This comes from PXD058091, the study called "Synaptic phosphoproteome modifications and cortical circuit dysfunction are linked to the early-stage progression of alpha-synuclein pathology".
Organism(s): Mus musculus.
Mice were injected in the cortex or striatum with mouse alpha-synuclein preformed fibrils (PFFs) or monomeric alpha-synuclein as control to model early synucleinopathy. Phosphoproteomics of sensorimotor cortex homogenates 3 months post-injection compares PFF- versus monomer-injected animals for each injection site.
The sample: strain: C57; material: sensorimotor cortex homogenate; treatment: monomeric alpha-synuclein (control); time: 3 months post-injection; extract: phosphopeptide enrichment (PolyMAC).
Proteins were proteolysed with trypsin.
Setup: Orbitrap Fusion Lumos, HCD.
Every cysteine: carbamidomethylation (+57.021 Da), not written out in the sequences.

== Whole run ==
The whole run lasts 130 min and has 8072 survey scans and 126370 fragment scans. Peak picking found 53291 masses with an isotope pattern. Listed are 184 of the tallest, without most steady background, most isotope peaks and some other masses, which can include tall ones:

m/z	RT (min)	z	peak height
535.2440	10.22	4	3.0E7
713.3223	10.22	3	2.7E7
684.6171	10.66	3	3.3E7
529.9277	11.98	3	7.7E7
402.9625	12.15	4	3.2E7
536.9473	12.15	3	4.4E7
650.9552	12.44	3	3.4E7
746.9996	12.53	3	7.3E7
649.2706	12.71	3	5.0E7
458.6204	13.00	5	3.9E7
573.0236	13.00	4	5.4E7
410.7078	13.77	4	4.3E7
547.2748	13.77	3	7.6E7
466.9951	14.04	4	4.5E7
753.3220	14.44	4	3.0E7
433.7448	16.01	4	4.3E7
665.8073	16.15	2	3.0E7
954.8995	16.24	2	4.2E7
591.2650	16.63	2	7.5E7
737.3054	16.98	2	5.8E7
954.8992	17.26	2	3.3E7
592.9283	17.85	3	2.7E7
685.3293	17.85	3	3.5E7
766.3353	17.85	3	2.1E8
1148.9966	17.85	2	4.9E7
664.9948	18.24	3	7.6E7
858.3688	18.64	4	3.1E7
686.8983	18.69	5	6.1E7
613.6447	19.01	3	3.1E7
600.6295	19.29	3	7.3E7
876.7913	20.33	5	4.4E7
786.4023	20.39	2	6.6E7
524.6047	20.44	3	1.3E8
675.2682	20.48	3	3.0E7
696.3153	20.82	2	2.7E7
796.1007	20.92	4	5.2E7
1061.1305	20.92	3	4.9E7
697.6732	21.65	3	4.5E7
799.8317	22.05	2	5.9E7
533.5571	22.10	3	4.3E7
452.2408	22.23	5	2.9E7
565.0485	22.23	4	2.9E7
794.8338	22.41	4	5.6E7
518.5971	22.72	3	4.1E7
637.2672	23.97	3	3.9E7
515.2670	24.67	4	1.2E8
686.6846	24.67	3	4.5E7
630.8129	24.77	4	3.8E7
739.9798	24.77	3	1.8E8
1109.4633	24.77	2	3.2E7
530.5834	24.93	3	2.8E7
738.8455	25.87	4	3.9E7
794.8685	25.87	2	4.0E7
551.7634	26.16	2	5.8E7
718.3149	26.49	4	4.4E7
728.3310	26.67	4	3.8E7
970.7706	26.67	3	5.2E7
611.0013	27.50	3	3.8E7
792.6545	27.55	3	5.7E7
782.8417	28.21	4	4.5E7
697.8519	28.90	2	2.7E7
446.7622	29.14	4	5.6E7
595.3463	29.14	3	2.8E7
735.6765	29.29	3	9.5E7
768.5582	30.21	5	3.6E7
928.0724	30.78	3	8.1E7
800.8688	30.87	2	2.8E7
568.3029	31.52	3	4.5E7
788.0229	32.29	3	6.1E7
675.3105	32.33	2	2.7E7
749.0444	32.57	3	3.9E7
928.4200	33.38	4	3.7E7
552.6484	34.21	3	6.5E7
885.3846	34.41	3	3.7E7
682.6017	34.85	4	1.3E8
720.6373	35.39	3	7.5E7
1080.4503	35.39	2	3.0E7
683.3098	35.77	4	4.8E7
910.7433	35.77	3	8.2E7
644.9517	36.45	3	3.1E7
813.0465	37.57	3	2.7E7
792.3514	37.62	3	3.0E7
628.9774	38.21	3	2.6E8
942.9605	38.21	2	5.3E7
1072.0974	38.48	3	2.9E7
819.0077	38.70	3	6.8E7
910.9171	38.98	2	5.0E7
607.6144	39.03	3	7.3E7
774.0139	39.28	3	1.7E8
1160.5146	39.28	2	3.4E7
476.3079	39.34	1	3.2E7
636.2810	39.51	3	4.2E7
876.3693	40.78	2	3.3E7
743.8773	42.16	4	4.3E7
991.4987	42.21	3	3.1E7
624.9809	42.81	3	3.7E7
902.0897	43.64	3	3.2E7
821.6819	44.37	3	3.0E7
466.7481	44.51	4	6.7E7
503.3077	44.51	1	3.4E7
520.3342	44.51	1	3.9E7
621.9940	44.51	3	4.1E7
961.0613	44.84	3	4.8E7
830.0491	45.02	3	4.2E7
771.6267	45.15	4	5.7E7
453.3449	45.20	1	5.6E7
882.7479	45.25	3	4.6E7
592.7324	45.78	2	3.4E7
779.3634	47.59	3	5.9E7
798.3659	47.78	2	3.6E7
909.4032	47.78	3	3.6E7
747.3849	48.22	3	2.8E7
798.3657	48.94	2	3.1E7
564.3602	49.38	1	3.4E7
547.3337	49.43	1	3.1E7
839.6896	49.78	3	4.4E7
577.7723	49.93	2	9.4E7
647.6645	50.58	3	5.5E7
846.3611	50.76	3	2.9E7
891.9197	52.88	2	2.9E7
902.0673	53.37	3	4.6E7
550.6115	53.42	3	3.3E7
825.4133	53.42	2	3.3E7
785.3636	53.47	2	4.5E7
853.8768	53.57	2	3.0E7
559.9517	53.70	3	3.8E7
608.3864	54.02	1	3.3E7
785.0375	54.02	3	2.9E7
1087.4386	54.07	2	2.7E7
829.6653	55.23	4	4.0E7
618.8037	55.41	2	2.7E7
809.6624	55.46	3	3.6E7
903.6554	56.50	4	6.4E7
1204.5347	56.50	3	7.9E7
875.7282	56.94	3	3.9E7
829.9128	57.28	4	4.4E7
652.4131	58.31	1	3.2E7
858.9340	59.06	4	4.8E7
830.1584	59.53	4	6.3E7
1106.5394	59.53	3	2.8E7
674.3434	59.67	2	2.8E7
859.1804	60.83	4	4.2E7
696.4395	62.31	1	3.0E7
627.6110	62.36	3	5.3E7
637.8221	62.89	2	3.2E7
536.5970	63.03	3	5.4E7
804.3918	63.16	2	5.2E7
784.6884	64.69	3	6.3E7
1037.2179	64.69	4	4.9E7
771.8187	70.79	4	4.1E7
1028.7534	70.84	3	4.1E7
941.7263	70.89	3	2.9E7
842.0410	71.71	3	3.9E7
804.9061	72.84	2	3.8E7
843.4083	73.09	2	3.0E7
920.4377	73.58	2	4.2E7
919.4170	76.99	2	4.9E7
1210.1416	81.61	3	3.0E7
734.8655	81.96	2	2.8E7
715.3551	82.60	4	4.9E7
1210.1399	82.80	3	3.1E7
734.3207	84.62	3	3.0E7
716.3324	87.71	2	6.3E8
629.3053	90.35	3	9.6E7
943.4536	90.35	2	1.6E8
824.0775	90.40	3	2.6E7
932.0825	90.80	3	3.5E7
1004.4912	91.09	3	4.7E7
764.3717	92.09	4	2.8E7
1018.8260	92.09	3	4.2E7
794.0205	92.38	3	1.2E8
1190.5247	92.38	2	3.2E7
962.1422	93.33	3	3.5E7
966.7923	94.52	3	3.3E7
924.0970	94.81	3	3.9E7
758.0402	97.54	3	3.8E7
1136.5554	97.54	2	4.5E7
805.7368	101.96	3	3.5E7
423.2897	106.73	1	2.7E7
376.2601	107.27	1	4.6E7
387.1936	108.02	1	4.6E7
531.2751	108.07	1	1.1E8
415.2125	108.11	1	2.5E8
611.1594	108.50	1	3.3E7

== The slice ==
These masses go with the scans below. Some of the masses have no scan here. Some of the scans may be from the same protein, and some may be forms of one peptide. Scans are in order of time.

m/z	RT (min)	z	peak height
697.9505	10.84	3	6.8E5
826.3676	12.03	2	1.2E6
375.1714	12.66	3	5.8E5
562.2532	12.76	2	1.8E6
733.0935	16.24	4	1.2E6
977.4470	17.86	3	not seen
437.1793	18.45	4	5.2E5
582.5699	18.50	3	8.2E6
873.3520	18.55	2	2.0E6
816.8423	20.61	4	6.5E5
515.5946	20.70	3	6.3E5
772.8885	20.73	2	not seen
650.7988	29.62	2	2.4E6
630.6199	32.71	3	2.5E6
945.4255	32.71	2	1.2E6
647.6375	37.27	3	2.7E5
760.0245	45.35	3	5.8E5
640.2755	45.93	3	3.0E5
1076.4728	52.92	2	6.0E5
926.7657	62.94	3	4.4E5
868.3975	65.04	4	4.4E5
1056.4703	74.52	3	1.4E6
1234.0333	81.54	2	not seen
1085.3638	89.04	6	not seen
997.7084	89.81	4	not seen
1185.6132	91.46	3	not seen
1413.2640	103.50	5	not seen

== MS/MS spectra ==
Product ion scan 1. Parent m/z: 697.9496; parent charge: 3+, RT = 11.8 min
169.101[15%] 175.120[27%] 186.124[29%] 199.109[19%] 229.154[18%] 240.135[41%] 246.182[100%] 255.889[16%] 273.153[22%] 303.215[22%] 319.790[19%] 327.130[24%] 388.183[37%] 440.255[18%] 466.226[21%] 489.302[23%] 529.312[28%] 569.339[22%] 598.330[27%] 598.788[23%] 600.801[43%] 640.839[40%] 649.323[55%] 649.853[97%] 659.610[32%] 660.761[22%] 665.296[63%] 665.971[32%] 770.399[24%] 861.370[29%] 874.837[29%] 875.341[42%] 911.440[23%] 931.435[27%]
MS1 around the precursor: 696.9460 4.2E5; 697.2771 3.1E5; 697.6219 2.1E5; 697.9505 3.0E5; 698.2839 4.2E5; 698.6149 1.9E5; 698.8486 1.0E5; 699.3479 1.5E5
Hits: no peptide assigned

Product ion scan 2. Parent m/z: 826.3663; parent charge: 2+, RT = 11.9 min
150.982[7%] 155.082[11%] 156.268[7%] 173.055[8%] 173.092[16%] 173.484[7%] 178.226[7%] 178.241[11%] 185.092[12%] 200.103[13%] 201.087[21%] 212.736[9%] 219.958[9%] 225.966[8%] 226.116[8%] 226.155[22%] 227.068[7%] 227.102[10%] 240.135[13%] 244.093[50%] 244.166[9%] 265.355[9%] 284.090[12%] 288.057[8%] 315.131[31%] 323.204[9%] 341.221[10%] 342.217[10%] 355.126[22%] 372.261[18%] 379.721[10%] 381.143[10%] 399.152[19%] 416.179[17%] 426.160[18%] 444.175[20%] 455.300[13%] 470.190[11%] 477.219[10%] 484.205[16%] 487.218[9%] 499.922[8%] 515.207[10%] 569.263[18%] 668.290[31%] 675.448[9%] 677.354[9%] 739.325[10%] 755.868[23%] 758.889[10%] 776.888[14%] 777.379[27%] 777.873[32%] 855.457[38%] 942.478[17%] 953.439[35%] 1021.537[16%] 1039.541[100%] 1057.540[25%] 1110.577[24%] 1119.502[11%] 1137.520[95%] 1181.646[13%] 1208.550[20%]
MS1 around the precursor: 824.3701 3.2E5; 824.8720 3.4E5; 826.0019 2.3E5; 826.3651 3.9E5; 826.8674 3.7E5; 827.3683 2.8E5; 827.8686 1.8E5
Hits:
#1 AEDGAAPSPSSET[Phospho]PKK (moderate, 80%)
Source protein: Myristoylated alanine-rich C-kinase substrate (Marcks, P26645), if the peptide is right
Annotated peaks: 372.261 (y3), 953.439 (y8), 477.219 (y8++), 1137.520 (y10), 569.263 (y10++), 1208.550 (y11), 201.087 (b2), 444.175 (b5), 515.207 (b6), 455.300 (y4-H3PO4), 855.457 (y8-H3PO4), 942.478 (y9-H3PO4), 1039.541 (y10-H3PO4), 1119.502 (y10-H2O), 1110.577 (y11-H3PO4), 355.126 (b4-H2O), 426.160 (b5-H2O), 173.092 (a2), 416.179 (a5), 487.218 (a6), 777.379 (p-H3PO4++), 173.055 (DG internal), 185.092 (PS internal), 200.103 (GAA internal), 226.155 (PK internal), 240.135 (AAP internal), 244.093 (DGA internal), 315.131 (DGAA internal)

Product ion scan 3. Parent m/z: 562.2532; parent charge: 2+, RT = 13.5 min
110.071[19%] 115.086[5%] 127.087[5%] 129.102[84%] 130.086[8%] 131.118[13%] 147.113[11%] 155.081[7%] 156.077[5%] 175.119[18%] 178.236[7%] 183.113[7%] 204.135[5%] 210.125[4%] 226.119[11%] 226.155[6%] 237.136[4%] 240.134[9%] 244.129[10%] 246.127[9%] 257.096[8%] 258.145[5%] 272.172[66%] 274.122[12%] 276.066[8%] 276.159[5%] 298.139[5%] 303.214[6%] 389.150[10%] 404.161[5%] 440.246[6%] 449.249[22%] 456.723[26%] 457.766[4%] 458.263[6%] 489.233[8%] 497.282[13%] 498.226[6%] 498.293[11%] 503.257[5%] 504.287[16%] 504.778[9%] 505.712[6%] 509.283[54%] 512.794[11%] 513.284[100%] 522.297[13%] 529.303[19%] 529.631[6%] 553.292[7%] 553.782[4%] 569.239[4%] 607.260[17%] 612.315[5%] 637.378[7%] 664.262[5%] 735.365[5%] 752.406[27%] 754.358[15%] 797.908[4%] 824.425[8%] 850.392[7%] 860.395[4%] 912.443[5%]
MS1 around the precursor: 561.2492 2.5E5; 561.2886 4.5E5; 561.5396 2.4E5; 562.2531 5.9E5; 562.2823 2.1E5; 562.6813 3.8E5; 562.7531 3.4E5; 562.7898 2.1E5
Hits:
#1 LCDKPAS[Phospho]PR (strong, 95%)
Source protein: Disks large homolog 2 (Dlg2, Q91XM9)
Annotated peaks: 175.119 (y1), 272.172 (y2), 607.260 (y5), 735.365 (y6), 850.392 (y7), 505.712 (y8++), 274.122 (b2), 389.150 (b3), 509.283 (y5-H3PO4), 637.378 (y6-H3PO4), 752.406 (y7-H3PO4), 912.443 (y8-H3PO4), 456.723 (y8-H3PO4++), 754.358 (b7-H3PO4), 246.127 (a2), 404.161 (CDK internal)

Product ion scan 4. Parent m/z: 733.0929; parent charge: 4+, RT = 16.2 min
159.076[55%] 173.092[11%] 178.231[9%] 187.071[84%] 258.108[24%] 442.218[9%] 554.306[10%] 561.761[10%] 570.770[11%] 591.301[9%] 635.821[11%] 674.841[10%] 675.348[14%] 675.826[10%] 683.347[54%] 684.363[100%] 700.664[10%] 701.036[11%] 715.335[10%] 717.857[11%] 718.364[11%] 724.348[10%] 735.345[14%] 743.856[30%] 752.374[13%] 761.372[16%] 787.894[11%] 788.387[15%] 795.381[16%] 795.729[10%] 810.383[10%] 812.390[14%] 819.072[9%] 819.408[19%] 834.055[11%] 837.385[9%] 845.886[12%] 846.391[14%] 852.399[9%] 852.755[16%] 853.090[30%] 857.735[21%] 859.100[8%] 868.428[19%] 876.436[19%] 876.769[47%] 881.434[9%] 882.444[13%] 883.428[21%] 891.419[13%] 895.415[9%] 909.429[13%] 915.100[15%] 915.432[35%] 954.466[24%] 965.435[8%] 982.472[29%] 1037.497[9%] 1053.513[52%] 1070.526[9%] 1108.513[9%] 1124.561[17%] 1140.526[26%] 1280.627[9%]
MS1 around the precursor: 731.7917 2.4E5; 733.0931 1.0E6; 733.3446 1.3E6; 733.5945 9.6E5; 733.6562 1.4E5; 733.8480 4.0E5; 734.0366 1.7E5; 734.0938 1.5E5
Hits:
#1 GEATAERPGEAAVASS[Phospho]PSKANGQENGHVK (moderate, 80%)
#2 GEATAERPGEAAVASSPS[Phospho]KANGQENGHVK (very weak, 10%)
Source protein: Myristoylated alanine-rich C-kinase substrate (Marcks, P26645)
Annotated peaks for the first candidate: 554.306 (y5), 683.347 (y6), 868.428 (y8), 982.472 (y9), 1053.513 (y10), 591.301 (y11++), 845.886 (y16++), 895.415 (y17++), 834.055 (y24+++), 857.735 (y25+++), 891.419 (y26+++), 915.100 (y27+++), 187.071 (b2), 258.108 (b3), 715.335 (b7), 812.390 (b8), 1140.526 (b12), 570.770 (b12++), 965.435 (y9-NH3), 674.841 (y13-NH3++), 717.857 (y14-H3PO4++), 761.372 (y15-H3PO4++), 561.761 (b12-H2O++), 159.076 (a2), 173.092 (AT internal), 675.348 (y13-NH3++ M+1), 718.364 (y14-H3PO4++ M+1), 846.391 (y16++ M+1), 915.432 (y27+++ M+1)

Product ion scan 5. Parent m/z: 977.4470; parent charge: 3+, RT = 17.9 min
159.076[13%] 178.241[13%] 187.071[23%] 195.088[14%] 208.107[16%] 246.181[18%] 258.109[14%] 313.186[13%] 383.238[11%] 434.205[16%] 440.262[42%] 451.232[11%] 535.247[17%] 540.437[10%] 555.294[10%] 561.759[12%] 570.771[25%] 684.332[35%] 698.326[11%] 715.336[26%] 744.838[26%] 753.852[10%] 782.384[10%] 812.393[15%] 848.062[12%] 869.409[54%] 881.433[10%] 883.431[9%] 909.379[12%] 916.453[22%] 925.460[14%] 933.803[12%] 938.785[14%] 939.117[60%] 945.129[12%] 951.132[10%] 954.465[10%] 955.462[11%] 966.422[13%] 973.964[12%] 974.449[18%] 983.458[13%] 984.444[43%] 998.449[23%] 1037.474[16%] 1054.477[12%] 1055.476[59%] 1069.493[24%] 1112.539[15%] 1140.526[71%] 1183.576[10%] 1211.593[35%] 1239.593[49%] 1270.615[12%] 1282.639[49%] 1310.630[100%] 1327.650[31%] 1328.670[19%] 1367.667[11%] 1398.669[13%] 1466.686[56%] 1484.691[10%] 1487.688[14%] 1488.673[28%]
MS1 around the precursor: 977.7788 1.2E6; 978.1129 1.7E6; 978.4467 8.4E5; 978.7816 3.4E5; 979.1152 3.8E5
Hits:
#1 GEATAERPGEAAVASSPS[Phospho]KANGQEN[Deamidated]GHVK (strong, 90%)
Source protein: Myristoylated alanine-rich C-kinase substrate (Marcks, P26645)
Annotated peaks: 246.181 (y2), 383.238 (y3), 440.262 (y4), 555.294 (y5), 684.332 (y6), 983.458 (y9), 1054.477 (y10), 187.071 (b2), 258.109 (b3), 715.336 (b7), 812.393 (b8), 869.409 (b9), 998.449 (b10), 1069.493 (b11), 535.247 (b11++), 1140.526 (b12), 570.771 (b12++), 1239.593 (b13), 1310.630 (b14), 1484.691 (b16), 974.449 (b20++), 966.422 (y9-NH3), 1037.474 (y10-NH3), 561.759 (b12-H2O++), 1466.686 (b16-H2O), 782.384 (b17-H2O++), 925.460 (b20-H3PO4++), 159.076 (a2), 1112.539 (a12), 1211.593 (a13), 1282.639 (a14), 195.088 (GH internal), 313.186 (AAVA internal)

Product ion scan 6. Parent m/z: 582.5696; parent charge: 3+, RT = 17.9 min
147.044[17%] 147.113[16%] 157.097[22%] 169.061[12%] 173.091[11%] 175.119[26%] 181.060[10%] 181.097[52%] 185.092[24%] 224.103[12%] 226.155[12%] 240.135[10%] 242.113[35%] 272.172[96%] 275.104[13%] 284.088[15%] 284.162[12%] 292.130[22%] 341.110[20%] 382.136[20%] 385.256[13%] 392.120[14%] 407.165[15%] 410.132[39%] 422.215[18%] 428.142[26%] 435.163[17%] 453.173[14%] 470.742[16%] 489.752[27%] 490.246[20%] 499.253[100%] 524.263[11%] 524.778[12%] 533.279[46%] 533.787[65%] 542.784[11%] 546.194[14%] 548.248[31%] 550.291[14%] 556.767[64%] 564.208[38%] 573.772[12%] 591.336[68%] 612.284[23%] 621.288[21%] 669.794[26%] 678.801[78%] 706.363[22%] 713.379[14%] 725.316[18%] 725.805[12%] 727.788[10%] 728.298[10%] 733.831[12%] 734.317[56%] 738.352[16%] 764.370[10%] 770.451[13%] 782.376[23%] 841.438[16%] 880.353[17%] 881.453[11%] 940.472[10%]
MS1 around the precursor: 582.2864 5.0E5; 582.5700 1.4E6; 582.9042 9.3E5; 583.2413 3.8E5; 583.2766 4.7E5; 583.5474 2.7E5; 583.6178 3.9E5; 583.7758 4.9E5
Hits:
#1 YQDEDGPHDHS[Phospho]LPR (very strong, 99%)
Source protein: Disks large homolog 2 (Dlg2, Q91XM9)
Annotated peaks: 175.119 (y1), 272.172 (y2), 385.256 (y3), 727.788 (y12++), 292.130 (b2), 591.336 (y5-H3PO4), 706.363 (y6-H3PO4), 422.215 (y7-H3PO4++), 940.472 (y8-H3PO4), 470.742 (y8-H3PO4++), 499.253 (y9-H3PO4++), 556.767 (y10-H3PO4++), 621.288 (y11-H3PO4++), 678.801 (y12-H3PO4++), 275.104 (b2-NH3), 407.165 (DGPH internal)

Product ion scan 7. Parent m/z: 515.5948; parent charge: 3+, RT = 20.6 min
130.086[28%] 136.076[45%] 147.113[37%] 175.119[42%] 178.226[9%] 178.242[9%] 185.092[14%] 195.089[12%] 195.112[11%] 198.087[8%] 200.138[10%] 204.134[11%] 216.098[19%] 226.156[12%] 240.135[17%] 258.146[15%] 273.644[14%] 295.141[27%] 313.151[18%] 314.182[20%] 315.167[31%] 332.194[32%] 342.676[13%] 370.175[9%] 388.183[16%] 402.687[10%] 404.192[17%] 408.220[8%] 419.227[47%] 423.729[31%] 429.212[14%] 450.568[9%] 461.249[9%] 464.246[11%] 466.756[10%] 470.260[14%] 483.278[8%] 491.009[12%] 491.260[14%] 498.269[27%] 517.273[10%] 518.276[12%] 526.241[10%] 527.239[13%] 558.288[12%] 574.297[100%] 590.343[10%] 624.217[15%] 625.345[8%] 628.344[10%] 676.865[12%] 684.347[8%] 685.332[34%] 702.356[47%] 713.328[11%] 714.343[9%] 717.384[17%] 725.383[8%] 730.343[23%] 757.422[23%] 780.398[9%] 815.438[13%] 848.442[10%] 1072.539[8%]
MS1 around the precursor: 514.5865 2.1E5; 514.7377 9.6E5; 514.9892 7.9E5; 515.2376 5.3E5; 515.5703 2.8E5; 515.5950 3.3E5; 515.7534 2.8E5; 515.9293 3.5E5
Hits:
#1 TNEKEQLQGLNDR (very strong, 99%)
Source protein: Alpha-internexin (Ina, P46660)
Annotated peaks: 175.119 (y1), 404.192 (y3), 517.273 (y4), 574.297 (y5), 702.356 (y6), 815.438 (y7), 408.220 (y7++), 1072.539 (y9), 216.098 (b2), 730.343 (b6), 684.347 (y6-H2O), 685.332 (y6-NH3), 342.676 (y6-H2O++), 198.087 (b2-H2O)

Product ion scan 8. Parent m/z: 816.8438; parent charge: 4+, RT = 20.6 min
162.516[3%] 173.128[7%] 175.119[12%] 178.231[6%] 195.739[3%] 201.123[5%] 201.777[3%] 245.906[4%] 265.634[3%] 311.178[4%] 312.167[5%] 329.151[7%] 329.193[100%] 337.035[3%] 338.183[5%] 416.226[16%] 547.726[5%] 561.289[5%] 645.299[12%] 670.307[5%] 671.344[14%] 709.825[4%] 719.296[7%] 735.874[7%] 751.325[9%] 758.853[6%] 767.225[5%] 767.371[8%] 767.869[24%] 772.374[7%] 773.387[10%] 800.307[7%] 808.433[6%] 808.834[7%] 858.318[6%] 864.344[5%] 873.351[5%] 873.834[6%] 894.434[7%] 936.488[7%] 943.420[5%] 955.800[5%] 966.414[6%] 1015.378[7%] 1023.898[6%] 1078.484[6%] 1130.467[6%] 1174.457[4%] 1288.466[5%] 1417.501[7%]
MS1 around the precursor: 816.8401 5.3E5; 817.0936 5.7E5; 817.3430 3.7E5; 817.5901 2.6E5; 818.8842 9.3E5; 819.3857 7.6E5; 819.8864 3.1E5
Hits:
#1 LSLQHTQQNADGQEDGESERNS[Phospho]DGSGDPGR (weak, 50%)
#2 LSLQHTQQNADGQEDGES[Phospho]ERNSDGSGDPGR (very weak, 35%)
Source protein: Carboxyl-terminal PDZ ligand of neuronal nitric oxide synthase protein (Nos1ap, Q9D3A8)
Annotated peaks for the first candidate: 175.119 (y1), 329.193 (y3), 645.299 (y7), 800.307 (y15++), 201.123 (b2), 808.433 (b7), 936.488 (b8), 561.289 (b10++), 312.167 (y3-NH3), 751.325 (y15-H3PO4++), 808.834 (y16-H3PO4++), 873.351 (y17-H3PO4++), 173.128 (a2)

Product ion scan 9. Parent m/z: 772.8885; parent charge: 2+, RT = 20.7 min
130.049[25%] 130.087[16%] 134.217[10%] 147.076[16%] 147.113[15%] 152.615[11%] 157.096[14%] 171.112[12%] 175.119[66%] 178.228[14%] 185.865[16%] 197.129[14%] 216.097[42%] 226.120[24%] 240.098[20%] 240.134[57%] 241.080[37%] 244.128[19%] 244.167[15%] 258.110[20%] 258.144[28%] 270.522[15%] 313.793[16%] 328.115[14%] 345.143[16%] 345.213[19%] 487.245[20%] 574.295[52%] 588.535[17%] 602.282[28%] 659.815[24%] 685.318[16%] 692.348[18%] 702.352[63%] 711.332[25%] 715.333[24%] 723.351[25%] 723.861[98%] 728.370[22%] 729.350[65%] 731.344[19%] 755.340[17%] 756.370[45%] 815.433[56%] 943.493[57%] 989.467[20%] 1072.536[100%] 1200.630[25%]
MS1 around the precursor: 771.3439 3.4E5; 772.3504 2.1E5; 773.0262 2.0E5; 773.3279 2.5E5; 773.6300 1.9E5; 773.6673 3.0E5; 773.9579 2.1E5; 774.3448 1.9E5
The same neutral mass as scan 7, at another charge and at about the same time. Shared peaks include scan 7's b2, y1, y5, y6, y7 and y9.
Hits:
#1 TNEKEQLQGLNDR (very strong, 99%)
Source protein: Alpha-internexin (Ina, P46660)
Annotated peaks: 175.119 (y1), 574.295 (y5), 702.352 (y6), 815.433 (y7), 943.493 (y8), 1072.536 (y9), 1200.630 (y10), 216.097 (b2), 345.143 (b3), 602.282 (b5), 685.318 (y6-NH3), 328.115 (b3-NH3)

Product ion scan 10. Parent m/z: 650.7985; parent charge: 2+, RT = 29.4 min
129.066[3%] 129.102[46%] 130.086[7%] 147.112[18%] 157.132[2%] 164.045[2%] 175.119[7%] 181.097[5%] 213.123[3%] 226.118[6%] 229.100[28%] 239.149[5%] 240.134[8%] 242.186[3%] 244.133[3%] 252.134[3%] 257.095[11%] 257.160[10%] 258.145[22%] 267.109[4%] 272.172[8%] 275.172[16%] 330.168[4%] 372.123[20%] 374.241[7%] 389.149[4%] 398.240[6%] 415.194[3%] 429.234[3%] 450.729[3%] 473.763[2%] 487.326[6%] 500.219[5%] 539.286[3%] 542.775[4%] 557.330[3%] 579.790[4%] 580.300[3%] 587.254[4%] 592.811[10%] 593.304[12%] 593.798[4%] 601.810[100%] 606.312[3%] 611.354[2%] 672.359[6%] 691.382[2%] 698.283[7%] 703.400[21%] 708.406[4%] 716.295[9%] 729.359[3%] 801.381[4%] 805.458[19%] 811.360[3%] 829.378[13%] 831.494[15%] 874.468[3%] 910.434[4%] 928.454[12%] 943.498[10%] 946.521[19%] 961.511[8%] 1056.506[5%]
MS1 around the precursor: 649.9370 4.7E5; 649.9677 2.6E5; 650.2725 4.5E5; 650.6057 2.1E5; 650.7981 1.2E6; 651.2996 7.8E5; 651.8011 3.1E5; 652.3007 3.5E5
Hits:
#1 [Acetyl]-T[Phospho]MDKSELVQK (very strong, 99%)
Source protein: 14-3-3 protein beta/alpha (Ywhab, Q9CQV8)
Annotated peaks: 147.112 (y1), 275.172 (y2), 374.241 (y3), 487.326 (y4), 703.400 (y6), 831.494 (y7), 946.521 (y8), 473.763 (y8++), 539.286 (y9++), 129.102 (y1-H2O), 130.086 (y1-NH3), 257.160 (y2-H2O), 258.145 (y2-NH3), 257.095 (b2-H3PO4), 372.123 (b3-H3PO4), 500.219 (b4-H3PO4), 587.254 (b5-H3PO4), 716.295 (b6-H3PO4), 829.378 (b7-H3PO4), 415.194 (b7-H3PO4++), 928.454 (b8-H3PO4), 1056.506 (b9-H3PO4), 601.810 (p-H3PO4++), 330.168 (SEL internal), 429.234 (SELV internal)

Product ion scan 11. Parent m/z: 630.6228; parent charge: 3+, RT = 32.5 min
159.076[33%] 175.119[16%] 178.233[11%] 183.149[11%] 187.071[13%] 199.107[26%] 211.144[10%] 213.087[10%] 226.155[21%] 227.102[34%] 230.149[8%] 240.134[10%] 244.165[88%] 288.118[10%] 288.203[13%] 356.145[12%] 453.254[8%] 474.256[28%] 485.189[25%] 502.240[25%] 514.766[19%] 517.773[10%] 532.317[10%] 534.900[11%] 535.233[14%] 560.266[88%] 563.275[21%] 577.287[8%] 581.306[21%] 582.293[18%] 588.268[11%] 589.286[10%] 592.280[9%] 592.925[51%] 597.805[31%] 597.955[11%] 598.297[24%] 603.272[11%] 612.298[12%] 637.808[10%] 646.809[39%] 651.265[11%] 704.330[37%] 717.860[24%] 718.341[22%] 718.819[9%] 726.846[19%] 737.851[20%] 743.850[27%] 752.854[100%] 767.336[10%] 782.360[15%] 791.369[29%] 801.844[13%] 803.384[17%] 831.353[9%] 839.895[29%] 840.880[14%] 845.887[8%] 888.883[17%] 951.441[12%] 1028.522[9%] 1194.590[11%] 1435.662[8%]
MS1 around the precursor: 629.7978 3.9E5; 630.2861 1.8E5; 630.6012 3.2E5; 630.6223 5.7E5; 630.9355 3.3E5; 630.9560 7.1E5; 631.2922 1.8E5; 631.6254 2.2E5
Hits:
#1 LPEEEPS[Phospho]PKDVDTEPK (very strong, 99%)
Source protein: Formin-2 (Fmn2, Q9JL04)
Annotated peaks: 244.165 (y2), 474.256 (y4), 589.286 (y5), 803.384 (y7), 1028.522 (y9), 514.766 (y9++), 888.883 (y15++), 592.925 (y15+++), 211.144 (b2), 226.155 (y2-H2O), 1194.590 (y11-H3PO4), 597.805 (y11-H3PO4++), 726.846 (y13-H3PO4++), 791.369 (y14-H3PO4++), 831.353 (y14-H2O++), 839.895 (y15-H3PO4++), 535.233 (b9-H2O++), 183.149 (a2), 597.955 (p-H3PO4+++), 356.145 (PEE internal), 485.189 (PEEE internal)

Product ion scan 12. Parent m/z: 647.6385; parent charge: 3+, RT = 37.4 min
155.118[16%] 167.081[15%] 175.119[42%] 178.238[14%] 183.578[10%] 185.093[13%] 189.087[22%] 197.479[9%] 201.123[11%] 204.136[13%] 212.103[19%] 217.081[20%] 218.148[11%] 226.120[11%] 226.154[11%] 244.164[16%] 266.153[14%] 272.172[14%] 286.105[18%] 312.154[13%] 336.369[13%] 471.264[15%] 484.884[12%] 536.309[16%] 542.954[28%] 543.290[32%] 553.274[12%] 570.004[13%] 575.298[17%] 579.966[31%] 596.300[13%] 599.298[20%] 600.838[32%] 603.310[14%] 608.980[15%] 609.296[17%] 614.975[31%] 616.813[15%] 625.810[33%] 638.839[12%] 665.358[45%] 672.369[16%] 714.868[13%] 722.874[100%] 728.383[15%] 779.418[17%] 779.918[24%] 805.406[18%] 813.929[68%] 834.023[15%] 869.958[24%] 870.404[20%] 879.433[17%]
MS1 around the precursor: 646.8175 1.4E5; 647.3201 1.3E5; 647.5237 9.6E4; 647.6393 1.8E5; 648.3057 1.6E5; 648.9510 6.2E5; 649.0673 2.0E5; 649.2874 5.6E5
Hits:
#1 SES[Phospho]LDEEEKLELQRR (very strong, 98%)
Source protein: cAMP-regulated phosphoprotein 21 (Arpp21, Q9DCB4)
Annotated peaks: 175.119 (y1), 600.838 (y9++), 665.358 (y10++), 722.874 (y11++), 779.418 (y12++), 217.081 (b2), 813.929 (y13-H3PO4++), 286.105 (b3-H3PO4), 189.087 (a2), 614.975 (p-H3PO4+++), 779.918 (y12++ M+1)

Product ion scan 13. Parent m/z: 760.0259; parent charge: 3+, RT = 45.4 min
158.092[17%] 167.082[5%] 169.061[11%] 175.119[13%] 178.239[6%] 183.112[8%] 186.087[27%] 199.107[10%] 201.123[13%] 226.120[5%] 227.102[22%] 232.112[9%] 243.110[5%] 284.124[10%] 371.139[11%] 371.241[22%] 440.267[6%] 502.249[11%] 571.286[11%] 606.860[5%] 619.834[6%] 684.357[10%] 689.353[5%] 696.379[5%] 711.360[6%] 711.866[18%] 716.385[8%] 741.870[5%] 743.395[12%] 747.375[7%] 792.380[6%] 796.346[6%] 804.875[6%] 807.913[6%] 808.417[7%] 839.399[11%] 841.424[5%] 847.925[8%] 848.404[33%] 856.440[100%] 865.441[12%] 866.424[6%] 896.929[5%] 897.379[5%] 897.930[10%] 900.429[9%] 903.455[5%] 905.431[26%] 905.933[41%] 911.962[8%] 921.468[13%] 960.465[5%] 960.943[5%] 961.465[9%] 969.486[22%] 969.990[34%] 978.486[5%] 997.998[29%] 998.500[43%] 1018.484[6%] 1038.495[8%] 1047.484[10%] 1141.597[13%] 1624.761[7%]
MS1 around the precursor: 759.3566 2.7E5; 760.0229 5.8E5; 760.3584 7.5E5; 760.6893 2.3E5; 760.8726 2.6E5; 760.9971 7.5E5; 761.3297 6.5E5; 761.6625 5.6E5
Hits:
#1 NAGPEPETSRPSPLGSYS[Phospho]PVR (strong, 90%)
#2 NAGPEPETSRPSPLGS[Phospho]YSPVR (very weak, 5%)
Source protein: AP-4 complex accessory subunit RUSC2 (Rusc2, Q3V1Z0)
Annotated peaks for the first candidate: 175.119 (y1), 371.241 (y3), 741.870 (y13++), 792.380 (y14++), 905.431 (y16++), 1018.484 (y18++), 186.087 (b2), 243.110 (b3), 796.346 (b8), 440.267 (y4-H3PO4), 747.375 (y7-H3PO4), 1141.597 (y11-H3PO4), 743.395 (y14-H3PO4++), 807.913 (y15-H3PO4++), 848.404 (y15-NH3++), 856.440 (y16-H3PO4++), 896.929 (y16-NH3++), 960.943 (y17-H2O++), 969.486 (y18-H3PO4++), 997.998 (y19-H3PO4++), 169.061 (b2-NH3), 158.092 (a2), 199.107 (PE-CO internal), 226.120 (AGP internal), 227.102 (PE internal), 284.124 (GPE internal), 571.286 (PETSR internal), 808.417 (y15-H3PO4++ M+1), 905.933 (y16++ M+1), 969.990 (y18-H3PO4++ M+1), 998.500 (y19-H3PO4++ M+1)

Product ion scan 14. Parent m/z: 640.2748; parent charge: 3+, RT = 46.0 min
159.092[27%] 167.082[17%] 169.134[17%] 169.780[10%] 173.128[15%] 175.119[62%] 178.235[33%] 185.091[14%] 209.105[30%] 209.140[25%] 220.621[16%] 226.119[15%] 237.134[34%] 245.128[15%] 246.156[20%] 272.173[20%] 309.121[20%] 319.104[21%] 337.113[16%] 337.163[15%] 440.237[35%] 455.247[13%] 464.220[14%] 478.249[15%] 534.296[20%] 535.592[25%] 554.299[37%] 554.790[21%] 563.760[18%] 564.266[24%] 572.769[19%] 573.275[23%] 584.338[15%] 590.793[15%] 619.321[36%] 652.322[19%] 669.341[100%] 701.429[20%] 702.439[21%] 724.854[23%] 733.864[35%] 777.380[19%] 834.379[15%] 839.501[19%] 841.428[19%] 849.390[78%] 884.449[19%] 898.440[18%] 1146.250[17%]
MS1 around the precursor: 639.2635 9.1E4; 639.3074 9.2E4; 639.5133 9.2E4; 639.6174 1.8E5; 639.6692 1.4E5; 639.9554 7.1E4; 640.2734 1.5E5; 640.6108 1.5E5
Hits:
#1 [Gln->pyro-Glu]-QS[Phospho]SSETELRWPDHQR (weak, 60%)
#2 [Gln->pyro-Glu]-QSS[Phospho]SETELRWPDHQR (weak, 40%)
Source protein: cAMP-regulated phosphoprotein 21 (Arpp21, Q9DCB4)
Annotated peaks for the first candidate: 175.119 (y1), 440.237 (y3), 220.621 (y3++), 652.322 (y5), 554.299 (y8++), 669.341 (y10++), 733.864 (y11++), 777.380 (y12++), 724.854 (y11-H2O++), 159.092 (imm. W)

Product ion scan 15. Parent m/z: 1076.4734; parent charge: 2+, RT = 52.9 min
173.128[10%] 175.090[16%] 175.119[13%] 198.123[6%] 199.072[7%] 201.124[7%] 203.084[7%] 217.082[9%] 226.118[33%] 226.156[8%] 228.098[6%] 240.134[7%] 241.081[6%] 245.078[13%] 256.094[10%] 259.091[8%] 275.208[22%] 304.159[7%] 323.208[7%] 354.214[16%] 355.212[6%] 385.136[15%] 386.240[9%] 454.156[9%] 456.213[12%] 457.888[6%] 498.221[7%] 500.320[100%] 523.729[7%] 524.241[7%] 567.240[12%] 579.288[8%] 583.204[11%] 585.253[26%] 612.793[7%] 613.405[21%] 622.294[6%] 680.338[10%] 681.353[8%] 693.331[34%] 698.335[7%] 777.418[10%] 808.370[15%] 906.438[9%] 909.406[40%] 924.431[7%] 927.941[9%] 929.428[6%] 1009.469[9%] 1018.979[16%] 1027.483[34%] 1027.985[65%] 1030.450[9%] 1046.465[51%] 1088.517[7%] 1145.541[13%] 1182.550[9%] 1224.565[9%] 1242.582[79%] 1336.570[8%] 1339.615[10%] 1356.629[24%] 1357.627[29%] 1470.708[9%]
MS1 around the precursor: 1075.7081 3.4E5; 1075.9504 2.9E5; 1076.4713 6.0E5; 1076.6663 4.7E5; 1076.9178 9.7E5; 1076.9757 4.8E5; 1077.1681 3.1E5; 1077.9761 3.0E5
Hits:
#1 S[Phospho]LGSEEINPVHTDNFQER (weak, 55%)
#2 SLGS[Phospho]EEINPVHTDNFQER (weak, 45%)
Source protein: Fractalkine (Cx3cl1, O35188)
Annotated peaks for the first candidate: 175.119 (y1), 304.159 (y2), 579.288 (y4), 693.331 (y5), 909.406 (y7), 1046.465 (y8), 1145.541 (y9), 1242.582 (y10), 1356.629 (y11), 1224.565 (y10-H2O), 612.793 (y10-H2O++), 1339.615 (y11-NH3), 240.134 (b3-H3PO4), 456.213 (b5-H3PO4), 585.253 (b6-H3PO4), 698.335 (b7-H3PO4), 1027.483 (p-H3PO4++), 1027.985 (p-H3PO4++ M+1), 1357.627 (y11 M+1)

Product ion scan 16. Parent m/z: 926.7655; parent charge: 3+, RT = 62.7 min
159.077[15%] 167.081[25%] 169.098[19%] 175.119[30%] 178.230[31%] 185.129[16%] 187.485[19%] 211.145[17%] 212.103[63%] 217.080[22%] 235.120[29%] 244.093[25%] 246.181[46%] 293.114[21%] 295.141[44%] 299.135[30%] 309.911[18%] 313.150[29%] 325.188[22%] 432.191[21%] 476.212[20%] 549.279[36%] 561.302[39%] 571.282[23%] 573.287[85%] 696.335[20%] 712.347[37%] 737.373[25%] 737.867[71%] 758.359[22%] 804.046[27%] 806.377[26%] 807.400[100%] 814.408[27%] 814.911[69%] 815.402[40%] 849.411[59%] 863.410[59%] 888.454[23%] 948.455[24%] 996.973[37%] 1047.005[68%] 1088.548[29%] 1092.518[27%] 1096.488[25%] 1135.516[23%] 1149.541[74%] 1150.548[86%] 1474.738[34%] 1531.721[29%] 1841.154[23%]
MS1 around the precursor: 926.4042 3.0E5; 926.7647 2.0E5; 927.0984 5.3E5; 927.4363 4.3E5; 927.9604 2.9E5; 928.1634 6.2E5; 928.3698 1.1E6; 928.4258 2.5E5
Hits:
#1 LPNTYPNSPS[Phospho]PGPGGLGGSVHYATMAR (weak, 45%)
#2 LPNTYPNS[Phospho]PSPGPGGLGGSVHYATMAR (very weak, 35%)
#3 LPNT[Phospho]YPNSPSPGPGGLGGSVHYATMAR (very weak, 5%)
Source protein: Dedicator of cytokinesis protein 7 (Dock7, Q8R1A4)
Annotated peaks for the first candidate: 175.119 (y1), 549.279 (y5), 712.347 (y6), 849.411 (y7), 948.455 (y8), 1092.518 (y10), 1149.541 (y11), 737.373 (y15++), 814.408 (y17++), 211.145 (b2), 325.188 (b3), 571.282 (b5-H2O), 1150.548 (b11-H3PO4), 212.103 (GPG internal), 295.141 (PNT-H2O internal), 299.135 (PNS internal), 313.150 (PNT internal), 476.212 (PNTY internal)

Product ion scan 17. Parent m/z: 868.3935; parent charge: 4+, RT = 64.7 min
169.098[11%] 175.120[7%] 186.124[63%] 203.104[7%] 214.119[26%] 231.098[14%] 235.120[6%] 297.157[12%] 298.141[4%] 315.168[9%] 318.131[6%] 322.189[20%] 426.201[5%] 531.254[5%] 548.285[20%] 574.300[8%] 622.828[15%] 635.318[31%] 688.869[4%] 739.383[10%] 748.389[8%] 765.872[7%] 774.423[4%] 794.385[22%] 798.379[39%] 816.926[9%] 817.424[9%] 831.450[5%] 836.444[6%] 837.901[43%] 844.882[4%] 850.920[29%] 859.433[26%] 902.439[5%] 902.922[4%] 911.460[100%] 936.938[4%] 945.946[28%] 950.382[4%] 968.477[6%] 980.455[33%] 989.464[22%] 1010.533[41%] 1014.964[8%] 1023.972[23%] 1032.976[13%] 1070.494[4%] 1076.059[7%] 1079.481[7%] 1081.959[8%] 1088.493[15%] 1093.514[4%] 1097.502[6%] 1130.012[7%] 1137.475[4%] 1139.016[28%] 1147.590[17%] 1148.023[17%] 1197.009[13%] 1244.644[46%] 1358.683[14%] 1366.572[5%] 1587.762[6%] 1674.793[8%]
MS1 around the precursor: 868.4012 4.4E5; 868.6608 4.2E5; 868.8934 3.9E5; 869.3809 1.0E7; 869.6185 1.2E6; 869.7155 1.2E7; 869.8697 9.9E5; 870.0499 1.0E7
Hits: none found

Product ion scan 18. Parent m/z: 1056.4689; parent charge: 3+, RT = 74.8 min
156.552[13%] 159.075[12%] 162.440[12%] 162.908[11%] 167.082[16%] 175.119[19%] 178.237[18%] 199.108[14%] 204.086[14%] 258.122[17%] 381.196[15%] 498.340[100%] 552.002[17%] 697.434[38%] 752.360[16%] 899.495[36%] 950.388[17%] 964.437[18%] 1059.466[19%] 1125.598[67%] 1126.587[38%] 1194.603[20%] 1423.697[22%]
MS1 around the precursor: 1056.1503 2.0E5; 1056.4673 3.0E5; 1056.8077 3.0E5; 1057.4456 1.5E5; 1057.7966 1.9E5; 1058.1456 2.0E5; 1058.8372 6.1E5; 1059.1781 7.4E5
Hits:
#1 WALSTEDANASDPSAEGTAS[Phospho]PESDAQPLIR with an M+1 precursor (strong, 85%)
Source protein: Cytospin-B (Specc1, Q5SXY1)
Annotated peaks: 175.119 (y1), 498.340 (y4), 697.434 (y6), 899.495 (y8), 1125.598 (y10), 258.122 (b2), 1059.466 (b10), 1194.603 (y11-H3PO4), 159.075 (AS internal)

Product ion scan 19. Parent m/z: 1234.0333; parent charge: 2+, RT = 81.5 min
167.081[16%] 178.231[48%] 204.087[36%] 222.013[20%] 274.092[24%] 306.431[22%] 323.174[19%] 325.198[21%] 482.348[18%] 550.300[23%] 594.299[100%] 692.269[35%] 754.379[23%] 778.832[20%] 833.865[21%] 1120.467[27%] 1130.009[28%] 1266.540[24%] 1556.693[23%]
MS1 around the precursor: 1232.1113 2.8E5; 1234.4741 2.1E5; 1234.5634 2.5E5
Hits: no peptide assigned

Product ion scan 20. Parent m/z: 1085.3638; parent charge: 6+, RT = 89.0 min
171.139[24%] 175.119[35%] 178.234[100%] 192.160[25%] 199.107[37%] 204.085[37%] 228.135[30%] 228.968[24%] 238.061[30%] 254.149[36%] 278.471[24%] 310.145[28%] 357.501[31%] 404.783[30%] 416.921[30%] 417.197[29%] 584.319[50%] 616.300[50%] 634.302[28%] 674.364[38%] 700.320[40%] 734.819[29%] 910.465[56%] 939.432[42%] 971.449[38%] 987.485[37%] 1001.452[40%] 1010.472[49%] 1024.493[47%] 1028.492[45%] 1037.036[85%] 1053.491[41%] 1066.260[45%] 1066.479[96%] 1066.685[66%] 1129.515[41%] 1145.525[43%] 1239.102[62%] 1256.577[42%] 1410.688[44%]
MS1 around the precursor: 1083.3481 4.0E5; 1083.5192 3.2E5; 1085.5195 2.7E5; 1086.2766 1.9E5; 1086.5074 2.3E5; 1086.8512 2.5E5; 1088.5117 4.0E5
Hits: unknown

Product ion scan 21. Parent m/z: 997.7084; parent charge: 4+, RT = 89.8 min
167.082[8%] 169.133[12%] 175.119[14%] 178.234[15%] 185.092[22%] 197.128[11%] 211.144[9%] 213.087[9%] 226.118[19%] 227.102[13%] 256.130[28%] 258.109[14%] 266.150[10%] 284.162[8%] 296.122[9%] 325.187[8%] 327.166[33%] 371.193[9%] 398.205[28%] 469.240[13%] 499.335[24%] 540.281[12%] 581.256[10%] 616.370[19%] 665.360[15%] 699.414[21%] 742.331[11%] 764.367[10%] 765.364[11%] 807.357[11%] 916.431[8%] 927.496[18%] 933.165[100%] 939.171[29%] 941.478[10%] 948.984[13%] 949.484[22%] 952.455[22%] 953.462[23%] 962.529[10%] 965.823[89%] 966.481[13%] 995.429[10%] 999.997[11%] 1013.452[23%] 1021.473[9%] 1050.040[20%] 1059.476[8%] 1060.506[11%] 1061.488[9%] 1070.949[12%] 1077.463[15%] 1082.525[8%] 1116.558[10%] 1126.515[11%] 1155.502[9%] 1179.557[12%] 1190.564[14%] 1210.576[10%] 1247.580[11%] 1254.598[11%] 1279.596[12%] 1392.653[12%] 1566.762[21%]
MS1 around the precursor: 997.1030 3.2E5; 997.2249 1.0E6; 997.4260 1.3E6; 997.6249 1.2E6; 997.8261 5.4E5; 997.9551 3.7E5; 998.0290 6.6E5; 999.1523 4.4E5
Hits:
#1 VPSPVS[Phospho]SEDDLQEEEQLEQAIKEHLGPGSSQEMER (very weak, 20%)
#2 VPSPVSS[Phospho]EDDLQEEEQLEQAIKEHLGPGSSQEMER (very weak, 20%)
#3 VPS[Phospho]PVSSEDDLQEEEQLEQAIKEHLGPGSSQEMER (very weak, 15%)
Source protein: Secretogranin-2 (Scg2, Q03517), if the peptide is right
Annotated peaks for the first candidate: 175.119 (y1), 1077.463 (y10), 1190.564 (y11), 197.128 (b2), 284.162 (b3), 1566.762 (y14-H2O), 1254.598 (y22-NH3++), 266.150 (b3-H2O), 765.364 (b8-H3PO4), 995.429 (b10-H3PO4), 169.133 (a2)

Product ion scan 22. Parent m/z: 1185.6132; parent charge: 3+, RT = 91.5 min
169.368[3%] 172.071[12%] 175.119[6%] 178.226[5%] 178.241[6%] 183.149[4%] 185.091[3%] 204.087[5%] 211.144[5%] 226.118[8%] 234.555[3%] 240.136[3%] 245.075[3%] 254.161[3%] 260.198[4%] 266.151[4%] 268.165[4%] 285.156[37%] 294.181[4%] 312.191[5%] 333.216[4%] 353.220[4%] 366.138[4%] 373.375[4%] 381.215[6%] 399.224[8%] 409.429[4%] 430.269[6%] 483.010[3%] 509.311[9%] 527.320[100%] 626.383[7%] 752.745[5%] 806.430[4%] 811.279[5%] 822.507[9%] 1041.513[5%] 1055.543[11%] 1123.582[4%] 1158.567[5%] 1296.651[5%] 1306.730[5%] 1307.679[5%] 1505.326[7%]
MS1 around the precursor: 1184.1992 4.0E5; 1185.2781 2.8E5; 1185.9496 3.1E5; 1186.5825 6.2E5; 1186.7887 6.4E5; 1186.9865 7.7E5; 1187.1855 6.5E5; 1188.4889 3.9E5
Hits:
#1 NGIYPLTAFGLPRPQQPQQEEVTS[Phospho]PVVPPSVK with an M+1 precursor (weak, 45%)
#2 NGIYPLTAFGLPRPQQPQQEEVT[Phospho]SPVVPPSVK with an M+1 precursor (very weak, 10%)
Source protein: Nuclear receptor-binding protein (Nrbp1, Q99J45), if the peptide is right
Annotated peaks for the first candidate: 333.216 (y3), 430.269 (y4), 527.320 (y5), 626.383 (y6), 822.507 (y8), 172.071 (b2), 285.156 (b3), 509.311 (y5-H2O), 183.149 (PL-CO internal), 185.091 (PS internal), 211.144 (PL internal), 226.118 (PQ internal), 254.161 (PR internal), 268.165 (GLP internal), 294.181 (VPP internal), 312.191 (PLT internal), 381.215 (VPPS internal)

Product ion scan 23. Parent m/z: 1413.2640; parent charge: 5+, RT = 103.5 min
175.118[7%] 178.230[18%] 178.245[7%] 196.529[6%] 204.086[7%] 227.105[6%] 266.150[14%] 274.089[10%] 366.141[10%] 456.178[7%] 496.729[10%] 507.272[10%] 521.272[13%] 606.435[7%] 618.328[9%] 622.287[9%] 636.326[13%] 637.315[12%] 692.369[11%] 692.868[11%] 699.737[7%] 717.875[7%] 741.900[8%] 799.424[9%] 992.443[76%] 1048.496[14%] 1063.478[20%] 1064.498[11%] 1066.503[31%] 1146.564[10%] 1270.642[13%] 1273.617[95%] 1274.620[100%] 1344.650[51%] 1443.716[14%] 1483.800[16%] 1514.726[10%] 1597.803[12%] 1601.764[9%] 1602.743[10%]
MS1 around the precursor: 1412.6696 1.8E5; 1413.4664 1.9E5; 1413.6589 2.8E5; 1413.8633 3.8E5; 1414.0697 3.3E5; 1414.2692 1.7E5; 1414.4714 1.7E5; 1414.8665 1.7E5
Hits: none found

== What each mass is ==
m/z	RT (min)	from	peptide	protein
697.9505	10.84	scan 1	unknown	-
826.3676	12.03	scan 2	AEDGAAPSPSSET[Phospho]PKK (uncertain)	Marcks, if the peptide is right
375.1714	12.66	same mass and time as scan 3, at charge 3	LCDKPAS[Phospho]PR	Dlg2
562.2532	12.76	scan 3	LCDKPAS[Phospho]PR	Dlg2
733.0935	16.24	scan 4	GEATAERPGEAAVASS[Phospho]PSKANGQENGHVK (site uncertain)	Marcks
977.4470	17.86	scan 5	GEATAERPGEAAVASSPS[Phospho]KANGQEN[Deamidated]GHVK	Marcks
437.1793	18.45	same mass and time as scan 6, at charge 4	YQDEDGPHDHS[Phospho]LPR	Dlg2
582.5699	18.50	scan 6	YQDEDGPHDHS[Phospho]LPR	Dlg2
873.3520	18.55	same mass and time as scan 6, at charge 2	YQDEDGPHDHS[Phospho]LPR	Dlg2
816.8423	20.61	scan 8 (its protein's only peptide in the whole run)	LSLQHTQQNADGQEDGESERNS[Phospho]DGSGDPGR (site uncertain)	Nos1ap (rests on one peptide)
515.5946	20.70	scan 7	TNEKEQLQGLNDR	Ina
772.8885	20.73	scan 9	TNEKEQLQGLNDR	Ina
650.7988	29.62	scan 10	[Acetyl]-T[Phospho]MDKSELVQK	Ywhab
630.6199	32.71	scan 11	LPEEEPS[Phospho]PKDVDTEPK	Fmn2
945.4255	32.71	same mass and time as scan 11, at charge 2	LPEEEPS[Phospho]PKDVDTEPK	Fmn2
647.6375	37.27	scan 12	SES[Phospho]LDEEEKLELQRR	Arpp21
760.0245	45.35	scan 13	NAGPEPETSRPSPLGSYS[Phospho]PVR (site uncertain)	Rusc2
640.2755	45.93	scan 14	[Gln->pyro-Glu]-QS[Phospho]SSETELRWPDHQR (site uncertain)	Arpp21
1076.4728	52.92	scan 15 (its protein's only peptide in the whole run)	S[Phospho]LGSEEINPVHTDNFQER (site uncertain)	Cx3cl1 (rests on one peptide)
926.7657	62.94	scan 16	LPNTYPNSPS[Phospho]PGPGGLGGSVHYATMAR (site uncertain)	Dock7
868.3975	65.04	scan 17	unknown	-
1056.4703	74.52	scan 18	WALSTEDANASDPSAEGTAS[Phospho]PESDAQPLIR with an M+1 precursor	Specc1
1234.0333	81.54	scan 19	unknown	-
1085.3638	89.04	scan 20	unknown	-
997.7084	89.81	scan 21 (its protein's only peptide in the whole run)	VPSPVS[Phospho]SEDDLQEEEQLEQAIKEHLGPGSSQEMER (only a guess)	Scg2, if the peptide is right (rests on one peptide)
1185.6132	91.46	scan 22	NGIYPLTAFGLPRPQQPQQEEVTS[Phospho]PVVPPSVK with an M+1 precursor (only a guess)	Nrbp1, if the peptide is right
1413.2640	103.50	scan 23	unknown	-

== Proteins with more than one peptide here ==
- Scans 3 and 6: 2 peptides of Disks large homolog 2 (Dlg2, Q91XM9). These scans cover residues 18-31 and 354-362 of its 852 residues.
- Scans 12 and 14: 2 peptides of cAMP-regulated phosphoprotein 21 (Arpp21, Q9DCB4). These scans cover residues 30-44 and 344-358 of its 807 residues.